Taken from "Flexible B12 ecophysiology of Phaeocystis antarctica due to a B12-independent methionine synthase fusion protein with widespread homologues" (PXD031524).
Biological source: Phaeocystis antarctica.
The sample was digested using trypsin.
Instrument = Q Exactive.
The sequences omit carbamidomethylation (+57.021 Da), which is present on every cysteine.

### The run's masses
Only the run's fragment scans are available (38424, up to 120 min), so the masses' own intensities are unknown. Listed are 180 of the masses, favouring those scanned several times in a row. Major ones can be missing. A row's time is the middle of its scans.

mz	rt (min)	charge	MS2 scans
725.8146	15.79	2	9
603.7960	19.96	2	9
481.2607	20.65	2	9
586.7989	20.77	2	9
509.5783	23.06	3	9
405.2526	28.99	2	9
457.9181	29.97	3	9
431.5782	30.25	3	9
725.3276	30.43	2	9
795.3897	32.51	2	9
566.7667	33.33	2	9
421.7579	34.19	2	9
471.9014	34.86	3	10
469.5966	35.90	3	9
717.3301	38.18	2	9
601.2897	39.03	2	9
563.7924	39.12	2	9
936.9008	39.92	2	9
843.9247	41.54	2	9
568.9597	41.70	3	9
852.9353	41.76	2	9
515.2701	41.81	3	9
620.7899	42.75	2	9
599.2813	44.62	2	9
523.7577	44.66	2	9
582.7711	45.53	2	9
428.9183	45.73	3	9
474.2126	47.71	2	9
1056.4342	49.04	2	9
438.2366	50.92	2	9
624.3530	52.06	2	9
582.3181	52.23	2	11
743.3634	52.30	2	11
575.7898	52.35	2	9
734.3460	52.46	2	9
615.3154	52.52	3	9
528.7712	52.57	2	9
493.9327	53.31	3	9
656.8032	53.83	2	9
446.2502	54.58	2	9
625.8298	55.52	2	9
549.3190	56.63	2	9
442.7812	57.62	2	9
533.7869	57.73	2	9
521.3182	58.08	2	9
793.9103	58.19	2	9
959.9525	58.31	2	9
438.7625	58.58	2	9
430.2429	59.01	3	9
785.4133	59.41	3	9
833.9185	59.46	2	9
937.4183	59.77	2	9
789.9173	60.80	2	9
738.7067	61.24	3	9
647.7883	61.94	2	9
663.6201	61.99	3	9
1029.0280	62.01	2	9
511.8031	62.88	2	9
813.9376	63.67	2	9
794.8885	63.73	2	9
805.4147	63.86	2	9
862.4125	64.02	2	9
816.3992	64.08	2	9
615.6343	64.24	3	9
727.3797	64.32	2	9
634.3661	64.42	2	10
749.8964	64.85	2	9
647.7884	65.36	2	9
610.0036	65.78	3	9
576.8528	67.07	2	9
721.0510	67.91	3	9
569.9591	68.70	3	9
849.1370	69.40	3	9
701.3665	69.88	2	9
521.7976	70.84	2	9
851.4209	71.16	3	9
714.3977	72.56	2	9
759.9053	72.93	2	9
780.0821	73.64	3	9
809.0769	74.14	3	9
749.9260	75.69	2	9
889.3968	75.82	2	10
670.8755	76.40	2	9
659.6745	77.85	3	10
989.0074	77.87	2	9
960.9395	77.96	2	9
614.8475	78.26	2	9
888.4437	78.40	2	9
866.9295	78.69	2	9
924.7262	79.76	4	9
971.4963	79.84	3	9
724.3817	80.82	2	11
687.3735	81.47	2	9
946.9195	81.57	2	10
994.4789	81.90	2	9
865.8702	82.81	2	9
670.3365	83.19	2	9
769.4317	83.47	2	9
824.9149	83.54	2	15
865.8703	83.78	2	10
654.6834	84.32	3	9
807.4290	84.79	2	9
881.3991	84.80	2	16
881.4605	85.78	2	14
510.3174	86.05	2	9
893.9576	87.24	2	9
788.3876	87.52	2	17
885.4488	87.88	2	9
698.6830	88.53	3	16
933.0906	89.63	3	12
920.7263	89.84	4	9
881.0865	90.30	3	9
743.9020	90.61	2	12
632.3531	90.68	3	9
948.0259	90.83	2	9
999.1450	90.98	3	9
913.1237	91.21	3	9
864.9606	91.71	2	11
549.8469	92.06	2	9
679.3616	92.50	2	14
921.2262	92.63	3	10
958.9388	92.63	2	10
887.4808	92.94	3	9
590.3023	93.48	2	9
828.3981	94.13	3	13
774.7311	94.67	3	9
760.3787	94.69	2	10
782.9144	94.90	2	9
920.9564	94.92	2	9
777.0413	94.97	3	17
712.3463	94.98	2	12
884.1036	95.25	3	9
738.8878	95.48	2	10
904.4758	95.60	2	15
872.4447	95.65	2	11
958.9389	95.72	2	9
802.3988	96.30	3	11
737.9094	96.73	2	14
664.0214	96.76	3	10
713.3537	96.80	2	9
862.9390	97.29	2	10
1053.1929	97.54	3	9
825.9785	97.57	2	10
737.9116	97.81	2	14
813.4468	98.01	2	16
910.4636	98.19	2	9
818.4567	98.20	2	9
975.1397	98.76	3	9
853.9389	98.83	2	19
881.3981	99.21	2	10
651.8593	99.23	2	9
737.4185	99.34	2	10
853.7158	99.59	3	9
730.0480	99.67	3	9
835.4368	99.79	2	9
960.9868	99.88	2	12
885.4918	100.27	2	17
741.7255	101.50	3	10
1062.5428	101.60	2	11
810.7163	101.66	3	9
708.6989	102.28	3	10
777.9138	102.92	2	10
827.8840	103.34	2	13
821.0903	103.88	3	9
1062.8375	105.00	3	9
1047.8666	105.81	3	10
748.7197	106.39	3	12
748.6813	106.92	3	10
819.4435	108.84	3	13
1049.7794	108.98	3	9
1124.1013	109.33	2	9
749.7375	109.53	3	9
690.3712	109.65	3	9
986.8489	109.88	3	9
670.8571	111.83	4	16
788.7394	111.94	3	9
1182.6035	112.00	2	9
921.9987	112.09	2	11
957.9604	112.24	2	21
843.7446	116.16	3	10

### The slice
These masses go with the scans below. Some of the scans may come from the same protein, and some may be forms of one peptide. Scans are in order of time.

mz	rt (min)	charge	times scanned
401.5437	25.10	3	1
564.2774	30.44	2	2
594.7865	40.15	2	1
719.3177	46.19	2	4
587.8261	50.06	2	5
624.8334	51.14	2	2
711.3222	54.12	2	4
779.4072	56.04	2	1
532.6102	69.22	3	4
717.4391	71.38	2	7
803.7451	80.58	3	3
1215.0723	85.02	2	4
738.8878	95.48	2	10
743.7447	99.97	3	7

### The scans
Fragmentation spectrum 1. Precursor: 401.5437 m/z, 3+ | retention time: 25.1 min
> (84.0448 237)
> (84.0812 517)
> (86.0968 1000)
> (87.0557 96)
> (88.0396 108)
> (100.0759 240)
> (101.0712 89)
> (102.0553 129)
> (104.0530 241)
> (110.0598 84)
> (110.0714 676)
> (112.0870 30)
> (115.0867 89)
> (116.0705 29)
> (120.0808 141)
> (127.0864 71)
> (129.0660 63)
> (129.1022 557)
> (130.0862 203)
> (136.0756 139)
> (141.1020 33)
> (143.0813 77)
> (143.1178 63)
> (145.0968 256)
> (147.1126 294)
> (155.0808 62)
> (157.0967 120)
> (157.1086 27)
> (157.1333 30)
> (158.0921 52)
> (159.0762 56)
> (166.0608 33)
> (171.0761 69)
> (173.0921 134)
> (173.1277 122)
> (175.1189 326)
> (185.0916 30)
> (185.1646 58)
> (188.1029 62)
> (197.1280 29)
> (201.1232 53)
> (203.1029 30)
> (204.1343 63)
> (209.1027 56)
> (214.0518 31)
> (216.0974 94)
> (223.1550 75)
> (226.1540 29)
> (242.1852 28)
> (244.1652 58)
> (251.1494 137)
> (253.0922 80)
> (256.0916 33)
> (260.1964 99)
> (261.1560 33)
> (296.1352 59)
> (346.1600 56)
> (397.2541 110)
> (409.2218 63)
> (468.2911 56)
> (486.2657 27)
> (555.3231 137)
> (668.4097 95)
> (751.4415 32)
Annotation:
147.1126	y1 +K
260.1964	y2 +L
397.2541	y3 +H
468.2911	y4 +A
555.3231	y5 +S
668.4097	y6 +L
173.0921	b2 +AT
129.1022	y1-H2O
130.0862	y1-NH3
242.1852	y2-H2O
751.4415	y7-CH4SO
155.0808	b2-H2O
145.0968	a2
159.0762	internal SA
173.1277	internal LS-CO
188.1029	internal TN-CO
201.1232	internal LS
209.1027	internal AH
216.0974	internal TN
223.1550	internal HL-CO
251.1494	internal HL
296.1352	internal SAH
409.2218	internal LSAH
84.0812	immonium K-NH3
86.0968	immonium L/I
87.0557	immonium N
104.0530	immonium M
110.0714	immonium H
Putative peptide: ATNTM[Oxidation]LSAHLK
Est. probability: 99%
Source protein: Isocitrate dehydrogenase (NADP(+)) (PANT1444_LOCUS1262, A0A7S0H6H7)

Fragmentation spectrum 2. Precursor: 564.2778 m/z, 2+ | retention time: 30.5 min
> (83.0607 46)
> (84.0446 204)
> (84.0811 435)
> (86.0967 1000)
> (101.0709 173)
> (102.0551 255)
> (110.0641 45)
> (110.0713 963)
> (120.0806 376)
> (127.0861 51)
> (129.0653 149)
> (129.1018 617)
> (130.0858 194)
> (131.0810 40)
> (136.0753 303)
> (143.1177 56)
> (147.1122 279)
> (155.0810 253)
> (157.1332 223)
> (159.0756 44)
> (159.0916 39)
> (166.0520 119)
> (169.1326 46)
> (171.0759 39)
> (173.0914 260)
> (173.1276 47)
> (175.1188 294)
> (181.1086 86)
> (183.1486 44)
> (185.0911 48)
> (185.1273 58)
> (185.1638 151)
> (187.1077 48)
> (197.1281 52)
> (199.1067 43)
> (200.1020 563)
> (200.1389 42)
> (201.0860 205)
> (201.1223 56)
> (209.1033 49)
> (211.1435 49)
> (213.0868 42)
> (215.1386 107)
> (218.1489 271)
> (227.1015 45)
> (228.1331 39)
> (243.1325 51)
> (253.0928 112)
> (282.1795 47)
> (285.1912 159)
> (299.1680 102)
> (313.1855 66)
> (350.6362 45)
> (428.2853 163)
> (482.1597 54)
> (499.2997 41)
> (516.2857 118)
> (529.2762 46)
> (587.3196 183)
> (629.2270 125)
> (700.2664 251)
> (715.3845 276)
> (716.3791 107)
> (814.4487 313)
Annotation:
147.1122	y1 +K
218.1489	y2 +A
428.2853	y4 +PL
253.0928	b2 +HD
482.1597	b4 +DN
629.2270	b5 +F
700.2664	b6 +A
350.6362	b6 2+
129.1018	y1-H2O
130.0858	y1-NH3
200.1389	y2-H2O
201.1223	y2-NH3
282.1795	internal APL
84.0811	immonium K-NH3
86.0967	immonium L/I
110.0713	immonium H
120.0806	immonium F
Putative peptide: HDDNFAPLAK
Est. probability: 99%
Source protein: Isocitrate dehydrogenase (NADP(+)) (PANT1444_LOCUS1262, A0A7S0H6H7)
Likely interfering peptide: GAAIVQAAQAAR, charge 2, m/z 563.82; its peaks: b2 129.0653, y1 175.1188, b3 200.1020, b4 313.1855, y5 516.2857, y6 587.3196, y7 715.3845, y8 814.4487

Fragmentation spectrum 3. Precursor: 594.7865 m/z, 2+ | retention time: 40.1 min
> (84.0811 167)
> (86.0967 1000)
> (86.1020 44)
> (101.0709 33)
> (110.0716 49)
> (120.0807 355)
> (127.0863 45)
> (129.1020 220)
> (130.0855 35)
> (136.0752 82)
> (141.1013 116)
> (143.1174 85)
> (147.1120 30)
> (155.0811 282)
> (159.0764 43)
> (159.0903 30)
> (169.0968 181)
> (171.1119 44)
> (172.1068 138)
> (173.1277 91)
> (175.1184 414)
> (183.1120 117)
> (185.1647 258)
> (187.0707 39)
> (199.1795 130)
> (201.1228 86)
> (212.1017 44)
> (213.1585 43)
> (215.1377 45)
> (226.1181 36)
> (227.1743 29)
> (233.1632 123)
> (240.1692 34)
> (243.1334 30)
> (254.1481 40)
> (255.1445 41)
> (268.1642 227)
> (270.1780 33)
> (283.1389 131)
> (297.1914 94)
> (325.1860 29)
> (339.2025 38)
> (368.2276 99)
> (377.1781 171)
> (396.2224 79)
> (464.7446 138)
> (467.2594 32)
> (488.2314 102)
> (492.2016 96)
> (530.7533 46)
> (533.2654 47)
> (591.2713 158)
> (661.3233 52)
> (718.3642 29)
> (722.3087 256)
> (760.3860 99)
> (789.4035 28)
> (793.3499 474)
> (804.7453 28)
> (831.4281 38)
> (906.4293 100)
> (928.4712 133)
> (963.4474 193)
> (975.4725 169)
Annotation:
175.1184	y1 +R
377.1781	y3 +SD
492.2016	y4 +D
591.2713	y5 +V
722.3087	y6 +M
793.3499	y7 +A
906.4293	y8 +L
963.4474	y9 +G
530.7533	y10 2+ +P
226.1181	b3 +AGP
283.1389	b4 +G
396.2224	b5 +L
467.2594	b6 +A
101.0709	a2
255.1445	a4
368.2276	a5
127.0863	internal GP-CO
143.1174	internal GL-CO
155.0811	internal GP
171.1119	internal GL
212.1017	internal GPG
268.1642	internal PGL
325.1860	internal GPGL
339.2025	internal PGLA
86.0967	immonium L/I
Putative peptide: AGPGLAMVDSDR
Est. probability: 99%
Source protein: Isocitrate dehydrogenase (NADP(+)) (PANT1444_LOCUS1262, A0A7S0H6H7)

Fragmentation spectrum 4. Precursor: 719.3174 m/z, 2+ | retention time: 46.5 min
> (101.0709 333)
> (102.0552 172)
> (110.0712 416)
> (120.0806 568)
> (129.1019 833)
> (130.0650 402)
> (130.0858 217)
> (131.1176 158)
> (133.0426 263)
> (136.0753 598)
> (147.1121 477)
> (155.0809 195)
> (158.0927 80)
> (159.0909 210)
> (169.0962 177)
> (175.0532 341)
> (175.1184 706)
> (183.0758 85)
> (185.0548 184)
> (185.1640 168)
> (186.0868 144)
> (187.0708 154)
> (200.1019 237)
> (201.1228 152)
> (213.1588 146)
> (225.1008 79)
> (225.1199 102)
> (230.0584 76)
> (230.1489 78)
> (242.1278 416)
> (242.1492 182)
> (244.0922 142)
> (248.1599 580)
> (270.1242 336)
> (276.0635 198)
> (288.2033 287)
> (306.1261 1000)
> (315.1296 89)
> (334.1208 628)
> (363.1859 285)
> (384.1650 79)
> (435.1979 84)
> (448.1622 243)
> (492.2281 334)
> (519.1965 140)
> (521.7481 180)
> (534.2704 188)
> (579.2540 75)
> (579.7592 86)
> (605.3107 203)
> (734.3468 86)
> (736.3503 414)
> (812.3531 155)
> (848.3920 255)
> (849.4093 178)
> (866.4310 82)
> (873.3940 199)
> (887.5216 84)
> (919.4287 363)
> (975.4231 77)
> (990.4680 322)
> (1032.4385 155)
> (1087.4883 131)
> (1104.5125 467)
Annotation:
147.1121	y1 +K
248.1599	y2 +T
363.1859	y3 +D
492.2281	y4 +E
605.3107	y5 +L
734.3468	y6 +E
848.3920	y7 +N
919.4287	y8 +A
990.4680	y9 +A
1104.5125	y10 +N
334.1208	b2 +M[Oxidation]W
448.1622	b3 +N
519.1965	b4 +A
129.1019	y1-H2O
130.0858	y1-NH3
230.1489	y2-H2O
1087.4883	y10-NH3
270.1242	b2-CH4SO
384.1650	b3-CH4SO
306.1261	a2
315.1296	internal ANE
102.0552	immonium E
159.0909	immonium W
Putative peptide: M[Oxidation]WNAANELEDTK
Est. probability: 99%
Source protein: Isocitrate dehydrogenase (NADP(+)) (PANT1444_LOCUS1262, A0A7S0H6H7)

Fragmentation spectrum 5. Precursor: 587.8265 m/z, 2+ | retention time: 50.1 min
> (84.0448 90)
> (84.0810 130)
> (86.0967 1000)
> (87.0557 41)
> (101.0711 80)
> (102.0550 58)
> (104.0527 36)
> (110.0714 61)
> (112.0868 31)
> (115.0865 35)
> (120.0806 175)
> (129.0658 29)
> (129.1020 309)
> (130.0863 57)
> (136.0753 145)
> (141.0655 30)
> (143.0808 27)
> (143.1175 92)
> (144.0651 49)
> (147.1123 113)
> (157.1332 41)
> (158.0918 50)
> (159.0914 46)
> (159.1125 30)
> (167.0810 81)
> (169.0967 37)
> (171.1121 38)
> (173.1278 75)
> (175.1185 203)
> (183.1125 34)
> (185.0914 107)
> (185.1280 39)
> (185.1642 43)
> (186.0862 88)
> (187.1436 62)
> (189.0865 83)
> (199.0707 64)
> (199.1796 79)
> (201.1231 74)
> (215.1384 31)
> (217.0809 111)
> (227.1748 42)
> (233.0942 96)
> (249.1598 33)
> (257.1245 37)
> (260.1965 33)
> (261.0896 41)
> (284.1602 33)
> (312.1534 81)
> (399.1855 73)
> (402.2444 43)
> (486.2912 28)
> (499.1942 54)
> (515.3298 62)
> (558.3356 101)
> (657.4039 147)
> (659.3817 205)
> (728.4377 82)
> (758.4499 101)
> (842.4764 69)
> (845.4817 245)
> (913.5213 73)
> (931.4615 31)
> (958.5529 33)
Annotation:
175.1185	y1 +R
558.3356	y5
659.3817	y6 +T
758.4499	y7 +V
845.4817	y8 +S
217.0809	b2 +DT
158.0918	y1-NH3
199.0707	b2-H2O
312.1534	b3-H2O
399.1855	b4-H2O
189.0865	a2
173.1278	internal IS-CO
183.1125	internal IS-H2O
187.1436	internal TI-CO
201.1231	internal IS
215.1384	internal TI
86.0967	immonium L/I
87.0557	immonium N
112.0868	immonium R-NH3
Putative peptide: DTISVTGNVLR
Est. probability: 99%
Source protein: Isocitrate dehydrogenase (NADP(+)) (PANT1444_LOCUS1262, A0A7S0H6H7)

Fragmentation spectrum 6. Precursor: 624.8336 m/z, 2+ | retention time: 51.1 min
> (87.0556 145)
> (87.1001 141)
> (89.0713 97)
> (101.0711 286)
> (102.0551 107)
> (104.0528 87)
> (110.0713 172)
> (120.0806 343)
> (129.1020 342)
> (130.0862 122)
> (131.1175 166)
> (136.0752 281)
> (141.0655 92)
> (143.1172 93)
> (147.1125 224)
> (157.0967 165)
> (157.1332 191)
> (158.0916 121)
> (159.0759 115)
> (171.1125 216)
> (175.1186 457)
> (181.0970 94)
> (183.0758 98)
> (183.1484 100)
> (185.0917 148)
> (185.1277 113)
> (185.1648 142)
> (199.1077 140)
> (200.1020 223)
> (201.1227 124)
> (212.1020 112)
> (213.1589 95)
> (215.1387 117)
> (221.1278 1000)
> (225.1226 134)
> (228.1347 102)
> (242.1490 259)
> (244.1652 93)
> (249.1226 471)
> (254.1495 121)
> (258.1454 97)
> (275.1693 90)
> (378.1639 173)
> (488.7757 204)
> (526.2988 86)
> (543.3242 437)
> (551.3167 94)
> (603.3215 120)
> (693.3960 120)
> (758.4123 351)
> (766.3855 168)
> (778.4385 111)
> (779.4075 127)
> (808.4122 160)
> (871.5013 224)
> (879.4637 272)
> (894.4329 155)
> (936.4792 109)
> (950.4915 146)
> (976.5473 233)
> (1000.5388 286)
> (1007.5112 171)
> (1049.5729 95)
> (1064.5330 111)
Annotation:
175.1186	y1 +R
543.3242	y5
758.4123	y7 +SQ
871.5013	y8 +L
1000.5388	y9 +E
249.1226	b2 +TF
378.1639	b3 +E
158.0916	y1-NH3
526.2988	y5-NH3
221.1278	a2
101.0711	immonium Q
102.0551	immonium E
120.0806	immonium F
Putative peptide: TFELSQPGTLR
Est. probability: 99%
Source protein: Isocitrate dehydrogenase (NADP(+)) (PANT1444_LOCUS1262, A0A7S0H6H7)

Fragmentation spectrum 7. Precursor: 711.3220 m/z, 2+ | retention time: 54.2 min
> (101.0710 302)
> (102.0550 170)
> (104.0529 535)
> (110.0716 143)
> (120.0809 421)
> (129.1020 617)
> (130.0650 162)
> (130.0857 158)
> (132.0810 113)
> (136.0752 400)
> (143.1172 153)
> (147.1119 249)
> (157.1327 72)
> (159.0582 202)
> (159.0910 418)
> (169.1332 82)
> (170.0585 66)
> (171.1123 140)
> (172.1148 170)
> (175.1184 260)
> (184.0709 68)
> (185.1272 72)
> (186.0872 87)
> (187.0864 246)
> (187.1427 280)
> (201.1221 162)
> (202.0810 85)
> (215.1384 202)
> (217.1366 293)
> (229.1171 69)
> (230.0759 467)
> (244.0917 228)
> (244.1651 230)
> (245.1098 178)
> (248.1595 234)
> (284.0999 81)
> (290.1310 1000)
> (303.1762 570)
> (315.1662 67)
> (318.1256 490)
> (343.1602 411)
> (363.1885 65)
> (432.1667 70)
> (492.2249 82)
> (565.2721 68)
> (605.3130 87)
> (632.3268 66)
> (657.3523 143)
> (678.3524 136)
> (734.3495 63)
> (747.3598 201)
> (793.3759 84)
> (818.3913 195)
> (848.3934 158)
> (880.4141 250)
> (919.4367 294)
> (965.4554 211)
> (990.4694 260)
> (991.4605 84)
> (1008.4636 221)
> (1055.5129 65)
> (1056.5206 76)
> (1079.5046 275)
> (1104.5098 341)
Compared with scan 4, the neutral mass is about 15.99 Da lighter. Recurring here: that scan's y3, y4, y5, y6, y7, y8, y9 and y10. Moved by the same mass: that scan's b2 to 318.1256, b3 to 432.1667.
Annotation:
147.1119	y1 +K
248.1595	y2 +T
363.1885	y3 +D
492.2249	y4 +E
605.3130	y5 +L
734.3495	y6 +E
848.3934	y7 +N
919.4367	y8 +A
990.4694	y9 +A
1104.5098	y10 +N
318.1256	b2 +MW
432.1667	b3 +N
129.1020	y1-H2O
130.0857	y1-NH3
290.1310	a2
102.0550	immonium E
104.0529	immonium M
159.0910	immonium W
Putative peptide: MWNAANELEDTK
Est. probability: 99%
Source protein: Isocitrate dehydrogenase (NADP(+)) (PANT1444_LOCUS1262, A0A7S0H6H7)
Likely interfering peptide: NDLAQSDIFDQR, charge 2, m/z 711.33; its peaks: y1 175.1184, b2 230.0759, y2 303.1762, b3 343.1602, y4 565.2721, y5 678.3524, y6 793.3759, y7 880.4141, y8 1008.4636, y9 1079.5046

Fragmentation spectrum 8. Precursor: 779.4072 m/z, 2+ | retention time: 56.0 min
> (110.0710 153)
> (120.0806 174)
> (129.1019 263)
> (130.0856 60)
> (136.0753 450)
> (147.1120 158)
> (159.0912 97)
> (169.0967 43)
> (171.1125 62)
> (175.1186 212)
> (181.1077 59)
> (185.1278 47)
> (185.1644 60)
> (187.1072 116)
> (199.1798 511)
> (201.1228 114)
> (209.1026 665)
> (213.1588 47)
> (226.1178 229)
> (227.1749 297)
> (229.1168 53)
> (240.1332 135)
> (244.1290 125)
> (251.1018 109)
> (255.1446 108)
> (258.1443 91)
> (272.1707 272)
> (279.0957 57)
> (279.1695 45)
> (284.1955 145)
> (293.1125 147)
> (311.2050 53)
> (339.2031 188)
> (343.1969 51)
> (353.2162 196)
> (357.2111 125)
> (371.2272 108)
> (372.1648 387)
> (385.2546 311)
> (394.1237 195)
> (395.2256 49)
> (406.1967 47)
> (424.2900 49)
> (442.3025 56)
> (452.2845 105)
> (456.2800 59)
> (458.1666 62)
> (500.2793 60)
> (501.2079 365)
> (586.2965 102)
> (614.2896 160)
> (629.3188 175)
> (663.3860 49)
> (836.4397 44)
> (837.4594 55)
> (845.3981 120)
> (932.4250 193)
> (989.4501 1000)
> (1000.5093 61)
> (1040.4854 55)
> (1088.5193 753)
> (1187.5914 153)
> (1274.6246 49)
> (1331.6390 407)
Annotation:
175.1186	y1 +R
272.1707	y2 +P
385.2546	y3 +I
500.2793	y4 +D
629.3188	y5 +E
845.3981	y7 +TD
932.4250	y8 +S
989.4501	y9 +G
1088.5193	y10 +V
1187.5914	y11 +V
1274.6246	y12 +S
1331.6390	y13 +G
227.1749	b2 +IL
284.1955	b3 +G
371.2272	b4 +S
255.1446	y2-NH3
353.2162	b4-H2O
452.2845	b5-H2O
199.1798	a2
169.0967	internal SV-H2O
171.1125	internal LG
187.1072	internal SV
201.1228	internal DI-CO
226.1178	internal GSV-H2O
229.1168	internal DI
240.1332	internal LGS-H2O
244.1290	internal GSV
258.1443	internal LGS
343.1969	internal GSVV
357.2111	internal LGSV
Putative peptide: ILGSVVGSTDEDIPR
Est. probability: 99%
Source protein: J domain-containing protein (PANT1444_LOCUS2879, A0A7S0E3E7)

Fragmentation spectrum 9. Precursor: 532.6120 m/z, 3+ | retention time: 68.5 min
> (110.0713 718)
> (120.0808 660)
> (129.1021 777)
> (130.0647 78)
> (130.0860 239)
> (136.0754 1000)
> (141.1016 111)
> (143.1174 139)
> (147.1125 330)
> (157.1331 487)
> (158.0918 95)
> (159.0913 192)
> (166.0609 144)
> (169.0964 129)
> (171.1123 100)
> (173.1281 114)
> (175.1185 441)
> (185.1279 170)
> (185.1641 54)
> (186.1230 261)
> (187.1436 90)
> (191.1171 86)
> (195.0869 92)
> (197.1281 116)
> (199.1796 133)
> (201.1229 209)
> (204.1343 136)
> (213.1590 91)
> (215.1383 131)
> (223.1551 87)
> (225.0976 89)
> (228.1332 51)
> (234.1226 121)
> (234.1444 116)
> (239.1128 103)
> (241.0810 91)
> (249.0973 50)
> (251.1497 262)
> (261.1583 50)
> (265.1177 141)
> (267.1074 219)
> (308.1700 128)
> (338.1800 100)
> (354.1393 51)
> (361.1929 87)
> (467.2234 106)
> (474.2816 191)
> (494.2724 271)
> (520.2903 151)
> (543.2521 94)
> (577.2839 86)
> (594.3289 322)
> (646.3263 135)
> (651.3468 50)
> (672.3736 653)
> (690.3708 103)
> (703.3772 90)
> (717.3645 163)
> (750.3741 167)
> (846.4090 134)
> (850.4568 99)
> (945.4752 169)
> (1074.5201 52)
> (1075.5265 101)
Annotation:
175.1185	y1 +R
361.1929	y2 +W
474.2816	y3 +I
646.3263	y5 +GD
717.3645	y6 +A
846.4090	y7 +E
945.4752	y8 +V
1074.5201	y9 +E
185.1279	b2 +AL
651.3468	b6
158.0918	y1-NH3
157.1331	a2
338.1800	internal LSH
354.1393	internal SHE
467.2234	internal LSHE
110.0713	immonium H
159.0913	immonium W
Putative peptide: ALLSHEVEAGDIWR
Est. probability: 99%
Source protein: Isocitrate dehydrogenase (NADP(+)) (PANT1444_LOCUS1262, A0A7S0H6H7)

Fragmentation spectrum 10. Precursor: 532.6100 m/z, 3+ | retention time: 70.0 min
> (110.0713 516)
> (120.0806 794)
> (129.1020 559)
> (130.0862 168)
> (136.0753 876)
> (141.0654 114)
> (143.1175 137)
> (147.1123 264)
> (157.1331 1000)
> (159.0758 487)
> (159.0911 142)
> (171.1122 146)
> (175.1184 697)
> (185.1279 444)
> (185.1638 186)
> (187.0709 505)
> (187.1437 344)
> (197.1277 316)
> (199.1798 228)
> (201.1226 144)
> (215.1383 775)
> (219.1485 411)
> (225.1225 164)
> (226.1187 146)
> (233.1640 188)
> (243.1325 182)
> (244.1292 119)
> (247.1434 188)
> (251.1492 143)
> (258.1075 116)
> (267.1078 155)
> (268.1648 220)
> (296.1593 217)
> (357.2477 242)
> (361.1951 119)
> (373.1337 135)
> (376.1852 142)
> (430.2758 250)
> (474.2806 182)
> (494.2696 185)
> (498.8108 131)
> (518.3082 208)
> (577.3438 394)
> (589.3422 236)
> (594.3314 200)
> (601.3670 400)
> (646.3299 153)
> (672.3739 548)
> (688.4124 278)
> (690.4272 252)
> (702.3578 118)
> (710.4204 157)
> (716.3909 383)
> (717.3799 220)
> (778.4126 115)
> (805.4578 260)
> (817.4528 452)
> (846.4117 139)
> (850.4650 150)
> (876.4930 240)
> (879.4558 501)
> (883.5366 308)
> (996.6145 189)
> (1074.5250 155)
The same precursor as scan 9. Shared peaks include that scan's b2, y1, y2, y3, y5, y7 and y9.
Annotation:
175.1184	y1 +R
361.1951	y2 +W
474.2806	y3 +I
646.3299	y5 +GD
846.4117	y7 +EA
1074.5250	y9 +EV
185.1279	b2 +AL
879.4558	b8
702.3578	b13-H2O 2+
157.1331	a2
110.0713	immonium H
159.0911	immonium W
Putative peptide: ALLSHEVEAGDIWR
Est. probability: 99%
Source protein: Isocitrate dehydrogenase (NADP(+)) (PANT1444_LOCUS1262, A0A7S0H6H7)
Likely interfering peptide: DAADLFGVVR, charge 2, m/z 531.78; its peaks: b2 187.0709, b3 258.1075, b4 373.1337, y4 430.2758, y5 577.3438, y6 690.4272, y7 805.4578, y8 876.4930

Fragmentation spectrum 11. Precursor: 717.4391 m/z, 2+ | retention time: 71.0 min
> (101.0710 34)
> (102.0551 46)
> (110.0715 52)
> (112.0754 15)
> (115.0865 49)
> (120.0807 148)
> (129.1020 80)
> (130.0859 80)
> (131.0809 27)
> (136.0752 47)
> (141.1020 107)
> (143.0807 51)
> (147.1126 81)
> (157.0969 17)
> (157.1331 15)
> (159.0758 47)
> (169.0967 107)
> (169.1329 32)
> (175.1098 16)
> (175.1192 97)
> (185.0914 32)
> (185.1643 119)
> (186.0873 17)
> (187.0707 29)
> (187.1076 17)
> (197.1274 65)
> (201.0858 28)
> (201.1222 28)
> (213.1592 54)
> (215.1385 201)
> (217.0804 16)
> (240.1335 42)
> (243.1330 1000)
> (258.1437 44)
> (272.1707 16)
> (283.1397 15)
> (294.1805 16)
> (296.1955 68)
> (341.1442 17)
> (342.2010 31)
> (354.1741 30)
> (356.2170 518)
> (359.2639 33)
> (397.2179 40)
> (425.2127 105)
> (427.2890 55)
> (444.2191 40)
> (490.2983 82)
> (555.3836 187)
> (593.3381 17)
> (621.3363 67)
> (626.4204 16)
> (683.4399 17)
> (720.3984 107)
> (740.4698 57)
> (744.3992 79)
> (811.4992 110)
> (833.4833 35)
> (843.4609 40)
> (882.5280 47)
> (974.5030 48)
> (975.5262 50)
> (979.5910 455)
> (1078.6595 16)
Annotation:
147.1126	y1 +K
359.2639	y3 +VL
555.3836	y5 +PV
626.4204	y6 +A
683.4399	y7 +G
740.4698	y8 +G
811.4992	y9 +A
979.5910	y11 +PA
490.2983	y11 2+
1078.6595	y12 +V
243.1330	b2 +IE
356.2170	b3 +L
129.1020	y1-H2O
130.0859	y1-NH3
215.1385	a2
115.0865	internal AA-CO
141.1020	internal PA-CO
143.0807	internal AA
169.0967	internal PA
169.1329	internal VP-CO
185.1643	internal LV-CO
186.0873	internal AGG
197.1274	internal VP
213.1592	internal LV
240.1335	internal PAA
283.1397	internal GGAP
296.1955	internal PVV
342.2010	internal ELV
354.1741	internal PAAGG
425.2127	internal PAAGGA
102.0551	immonium E
Putative peptide: IELVPAAGGAPVVLK
Est. probability: 99%
Source protein: Isocitrate dehydrogenase (NADP(+)) (PANT1444_LOCUS1262, A0A7S0H6H7)

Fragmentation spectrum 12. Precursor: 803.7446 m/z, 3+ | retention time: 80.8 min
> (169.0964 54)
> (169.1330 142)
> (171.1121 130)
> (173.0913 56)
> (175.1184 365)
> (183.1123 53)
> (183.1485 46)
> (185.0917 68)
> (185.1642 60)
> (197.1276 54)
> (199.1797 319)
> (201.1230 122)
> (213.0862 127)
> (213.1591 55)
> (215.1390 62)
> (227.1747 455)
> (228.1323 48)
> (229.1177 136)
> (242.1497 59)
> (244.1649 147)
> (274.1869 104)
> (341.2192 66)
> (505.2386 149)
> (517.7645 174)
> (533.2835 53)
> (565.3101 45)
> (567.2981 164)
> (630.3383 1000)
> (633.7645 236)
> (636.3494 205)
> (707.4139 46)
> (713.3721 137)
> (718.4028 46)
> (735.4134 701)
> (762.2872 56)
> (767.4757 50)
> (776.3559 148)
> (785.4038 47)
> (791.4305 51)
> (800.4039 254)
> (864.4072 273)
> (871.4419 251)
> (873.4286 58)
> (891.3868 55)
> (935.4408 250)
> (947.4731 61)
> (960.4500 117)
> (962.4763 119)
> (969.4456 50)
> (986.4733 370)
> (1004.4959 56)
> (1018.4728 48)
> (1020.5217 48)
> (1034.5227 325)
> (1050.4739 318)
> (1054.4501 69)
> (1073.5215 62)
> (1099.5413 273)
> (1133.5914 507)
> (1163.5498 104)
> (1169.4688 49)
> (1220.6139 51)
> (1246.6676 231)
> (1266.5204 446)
Annotation:
175.1184	y1 +R
274.1869	y2 +V
533.2835	y4 +CV
630.3383	y5 +P
864.4072	y7 +SM[Oxidation]
935.4408	y8 +A
1050.4739	y9 +D
1163.5498	y10 +I
171.1121	b2 +GI
636.3494	b6
735.4134	b7 +V
1034.5227	b10 +PSD
517.7645	b10 2+
1133.5914	b11 +V
567.2981	b11 2+
1246.6676	b12 +I
713.3721	y6-CH4SO
800.4039	y7-CH4SO
871.4419	y8-CH4SO
986.4733	y9-CH4SO
244.1649	a3
707.4139	a7
169.1330	internal VP-CO
185.0917	internal PS
185.1642	internal VI-CO
197.1276	internal VP
199.1797	internal II-CO
201.1230	internal ID-CO
213.1591	internal VI
215.1390	internal IT
227.1747	internal II
228.1323	internal NL
229.1177	internal ID
Putative peptide: GITNLHVPSDVIIDASM[Oxidation]PCVVR
Est. probability: 99%
Source protein: Isocitrate dehydrogenase (NADP(+)) (PANT1444_LOCUS1262, A0A7S0H6H7)

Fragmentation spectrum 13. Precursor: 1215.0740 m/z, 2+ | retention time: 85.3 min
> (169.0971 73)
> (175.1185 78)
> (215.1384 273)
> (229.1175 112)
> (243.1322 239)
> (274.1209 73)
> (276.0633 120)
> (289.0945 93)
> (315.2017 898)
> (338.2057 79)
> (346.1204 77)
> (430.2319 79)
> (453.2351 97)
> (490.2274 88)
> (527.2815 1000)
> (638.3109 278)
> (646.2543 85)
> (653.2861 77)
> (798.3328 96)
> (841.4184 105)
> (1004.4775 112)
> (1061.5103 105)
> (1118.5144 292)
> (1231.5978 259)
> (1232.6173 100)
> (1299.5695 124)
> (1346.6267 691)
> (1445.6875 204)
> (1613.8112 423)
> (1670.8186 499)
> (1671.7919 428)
Annotation:
315.2017	y3 +PAK
430.2319	y4 +D
527.2815	y5 +P
841.4184	y7 +WQ
1004.4775	y8 +Y
1061.5103	y9 +G
1118.5144	y10 +G
1231.5978	y11 +L
1346.6267	y12 +D
1445.6875	y13 +V
1613.8112	y15 +PA
1670.8186	y16 +G
243.1322	b2 +EL
638.3109	y6-NH3
338.2057	b3-H2O
453.2351	b4-H2O
798.3328	b7-H2O
215.1384	a2
169.0971	internal PA
229.1175	internal ID
276.0633	internal DC
289.0945	internal CQ
Putative peptide: ELIDCQGPAVDLGGYWQPDPAK
Est. probability: 99%
Source protein: Isocitrate dehydrogenase (NADP(+)) (PANT1444_LOCUS1262, A0A7S0H6H7)

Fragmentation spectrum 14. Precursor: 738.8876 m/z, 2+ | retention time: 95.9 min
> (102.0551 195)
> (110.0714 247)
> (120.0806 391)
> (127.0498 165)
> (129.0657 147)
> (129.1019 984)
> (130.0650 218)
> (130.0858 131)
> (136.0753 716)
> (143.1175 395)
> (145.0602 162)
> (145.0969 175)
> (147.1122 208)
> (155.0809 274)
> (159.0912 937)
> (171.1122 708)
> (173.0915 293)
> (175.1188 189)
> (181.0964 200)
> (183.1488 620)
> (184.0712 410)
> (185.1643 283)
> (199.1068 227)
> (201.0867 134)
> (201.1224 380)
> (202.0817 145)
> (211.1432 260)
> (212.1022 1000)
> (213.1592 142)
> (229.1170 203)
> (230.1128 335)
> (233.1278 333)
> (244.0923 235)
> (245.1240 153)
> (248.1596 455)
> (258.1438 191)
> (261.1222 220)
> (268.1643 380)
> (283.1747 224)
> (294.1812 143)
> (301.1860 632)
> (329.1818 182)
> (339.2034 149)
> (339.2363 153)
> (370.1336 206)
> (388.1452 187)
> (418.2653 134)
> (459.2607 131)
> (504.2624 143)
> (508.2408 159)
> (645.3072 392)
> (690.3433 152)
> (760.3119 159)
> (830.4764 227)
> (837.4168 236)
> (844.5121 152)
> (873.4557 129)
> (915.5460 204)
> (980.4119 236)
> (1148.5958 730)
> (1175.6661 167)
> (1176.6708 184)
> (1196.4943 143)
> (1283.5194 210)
Annotation:
147.1122	y1 +K
504.2624	y4 +LDE
690.3433	y5 +W
837.4168	y6 +F
1148.5958	y9 +PTI
173.0915	b2 +AT
230.1128	b3 +G
329.1818	b4 +V
129.1019	y1-H2O
130.0858	y1-NH3
258.1438	y2-H2O
155.0809	b2-H2O
212.1022	b3-H2O
145.0969	a2
301.1860	a4
459.2607	internal PTIF
102.0551	immonium E
120.0806	immonium F
159.0912	immonium W
Putative peptide: ATGVPTIFWLDEK
Est. probability: 99%
Source protein: Isocitrate dehydrogenase (NADP(+)) (PANT1444_LOCUS1262, A0A7S0H6H7)
Likely interfering peptide: VAEPYAEALLSLAK, charge 2, m/z 737.91; its peaks: b2 171.1122, y4 418.2653, y8 844.5121, y9 915.5460, y11 1175.6661

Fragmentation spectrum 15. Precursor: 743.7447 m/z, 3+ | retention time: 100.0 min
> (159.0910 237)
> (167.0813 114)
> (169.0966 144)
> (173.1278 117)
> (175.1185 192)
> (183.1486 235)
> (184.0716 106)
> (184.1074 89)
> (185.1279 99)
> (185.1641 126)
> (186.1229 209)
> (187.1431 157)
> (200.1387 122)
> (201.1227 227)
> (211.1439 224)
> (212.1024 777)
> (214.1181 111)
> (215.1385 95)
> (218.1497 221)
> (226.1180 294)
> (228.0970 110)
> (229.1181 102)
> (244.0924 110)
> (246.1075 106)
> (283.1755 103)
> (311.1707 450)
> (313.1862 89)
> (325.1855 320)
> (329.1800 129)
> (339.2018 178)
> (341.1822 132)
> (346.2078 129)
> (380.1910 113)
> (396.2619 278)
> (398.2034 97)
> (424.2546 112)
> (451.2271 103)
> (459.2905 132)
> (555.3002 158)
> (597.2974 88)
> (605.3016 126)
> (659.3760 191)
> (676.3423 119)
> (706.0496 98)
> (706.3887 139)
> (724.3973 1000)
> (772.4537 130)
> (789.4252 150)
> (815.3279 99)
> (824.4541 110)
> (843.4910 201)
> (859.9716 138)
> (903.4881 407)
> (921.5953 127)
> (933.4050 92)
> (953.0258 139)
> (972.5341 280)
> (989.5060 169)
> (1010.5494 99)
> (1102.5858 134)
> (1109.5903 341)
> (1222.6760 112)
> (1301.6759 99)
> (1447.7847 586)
Annotation:
218.1497	y2 +AK
346.2078	y3 +Q
459.2905	y4 +L
659.3760	y6 +AE
772.4537	y7 +I
843.4910	y8 +A
972.5341	y9 +E
1109.5903	y10 +H
555.3002	y10 2+
1222.6760	y11 +L
1447.7847	y13 +PQ
724.3973	y13 2+
824.4541	y15 2+ +SI
859.9716	y16 2+ +A
903.4881	y17 2+ +S
953.0258	y18 2+ +V
706.0496	y20 3+ +PN
211.1439	b2 +LP
325.1855	b3 +N
424.2546	b4 +V
200.1387	y2-H2O
201.1227	y2-NH3
329.1800	y3-NH3
183.1486	a2
396.2619	a4
184.1074	internal PN-CO
185.1279	internal AI
186.1229	internal NV-CO
212.1024	internal PN
214.1181	internal NV
226.1180	internal PQ
228.0970	internal SAS-H2O
246.1075	internal SAS
311.1707	internal PNV
313.1862	internal LQA
339.2018	internal IPQ
380.1910	internal LHE
398.2034	internal PNVS
451.2271	internal LHEA
605.3016	internal PQLHE
676.3423	internal PQLHEA
706.3887	y20 3+ iso1
Putative peptide: LPNVSASIPQLHEAIAELQAK
Est. probability: 99%
Source protein: Isocitrate dehydrogenase (NADP(+)) (PANT1444_LOCUS1262, A0A7S0H6H7)

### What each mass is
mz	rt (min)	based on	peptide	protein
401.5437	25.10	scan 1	ATNTM[Oxidation]LSAHLK	Isocitrate dehydrogenase (NADP(+)) (A0A7S0H6H7)
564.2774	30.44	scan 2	HDDNFAPLAK	Isocitrate dehydrogenase (NADP(+)) (A0A7S0H6H7)
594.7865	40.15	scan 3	AGPGLAMVDSDR	Isocitrate dehydrogenase (NADP(+)) (A0A7S0H6H7)
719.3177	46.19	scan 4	M[Oxidation]WNAANELEDTK	Isocitrate dehydrogenase (NADP(+)) (A0A7S0H6H7)
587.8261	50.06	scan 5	DTISVTGNVLR	Isocitrate dehydrogenase (NADP(+)) (A0A7S0H6H7)
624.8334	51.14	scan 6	TFELSQPGTLR	Isocitrate dehydrogenase (NADP(+)) (A0A7S0H6H7)
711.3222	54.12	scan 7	MWNAANELEDTK	Isocitrate dehydrogenase (NADP(+)) (A0A7S0H6H7)
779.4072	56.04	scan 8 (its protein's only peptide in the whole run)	ILGSVVGSTDEDIPR	J domain-containing protein (A0A7S0E3E7) (rests on one peptide)
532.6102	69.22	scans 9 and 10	ALLSHEVEAGDIWR	Isocitrate dehydrogenase (NADP(+)) (A0A7S0H6H7)
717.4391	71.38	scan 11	IELVPAAGGAPVVLK	Isocitrate dehydrogenase (NADP(+)) (A0A7S0H6H7)
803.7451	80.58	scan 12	GITNLHVPSDVIIDASM[Oxidation]PCVVR	Isocitrate dehydrogenase (NADP(+)) (A0A7S0H6H7)
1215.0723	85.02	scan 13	ELIDCQGPAVDLGGYWQPDPAK	Isocitrate dehydrogenase (NADP(+)) (A0A7S0H6H7)
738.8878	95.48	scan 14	ATGVPTIFWLDEK	Isocitrate dehydrogenase (NADP(+)) (A0A7S0H6H7)
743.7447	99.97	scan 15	LPNVSASIPQLHEAIAELQAK	Isocitrate dehydrogenase (NADP(+)) (A0A7S0H6H7)

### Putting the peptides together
- Scans 1, 2, 3, 4, 5, 6, 7, 9, 10, 11, 12, 13, 14 and 15: 12 peptides of Isocitrate dehydrogenase (NADP(+)) (PANT1444_LOCUS1262, A0A7S0H6H7). These scans cover residues 107-127, 222-236, 270-280, 350-383, 388-399, 451-461, 470-483, 505-517, 563-573, 700-709 and 721-742 of its 761 residues.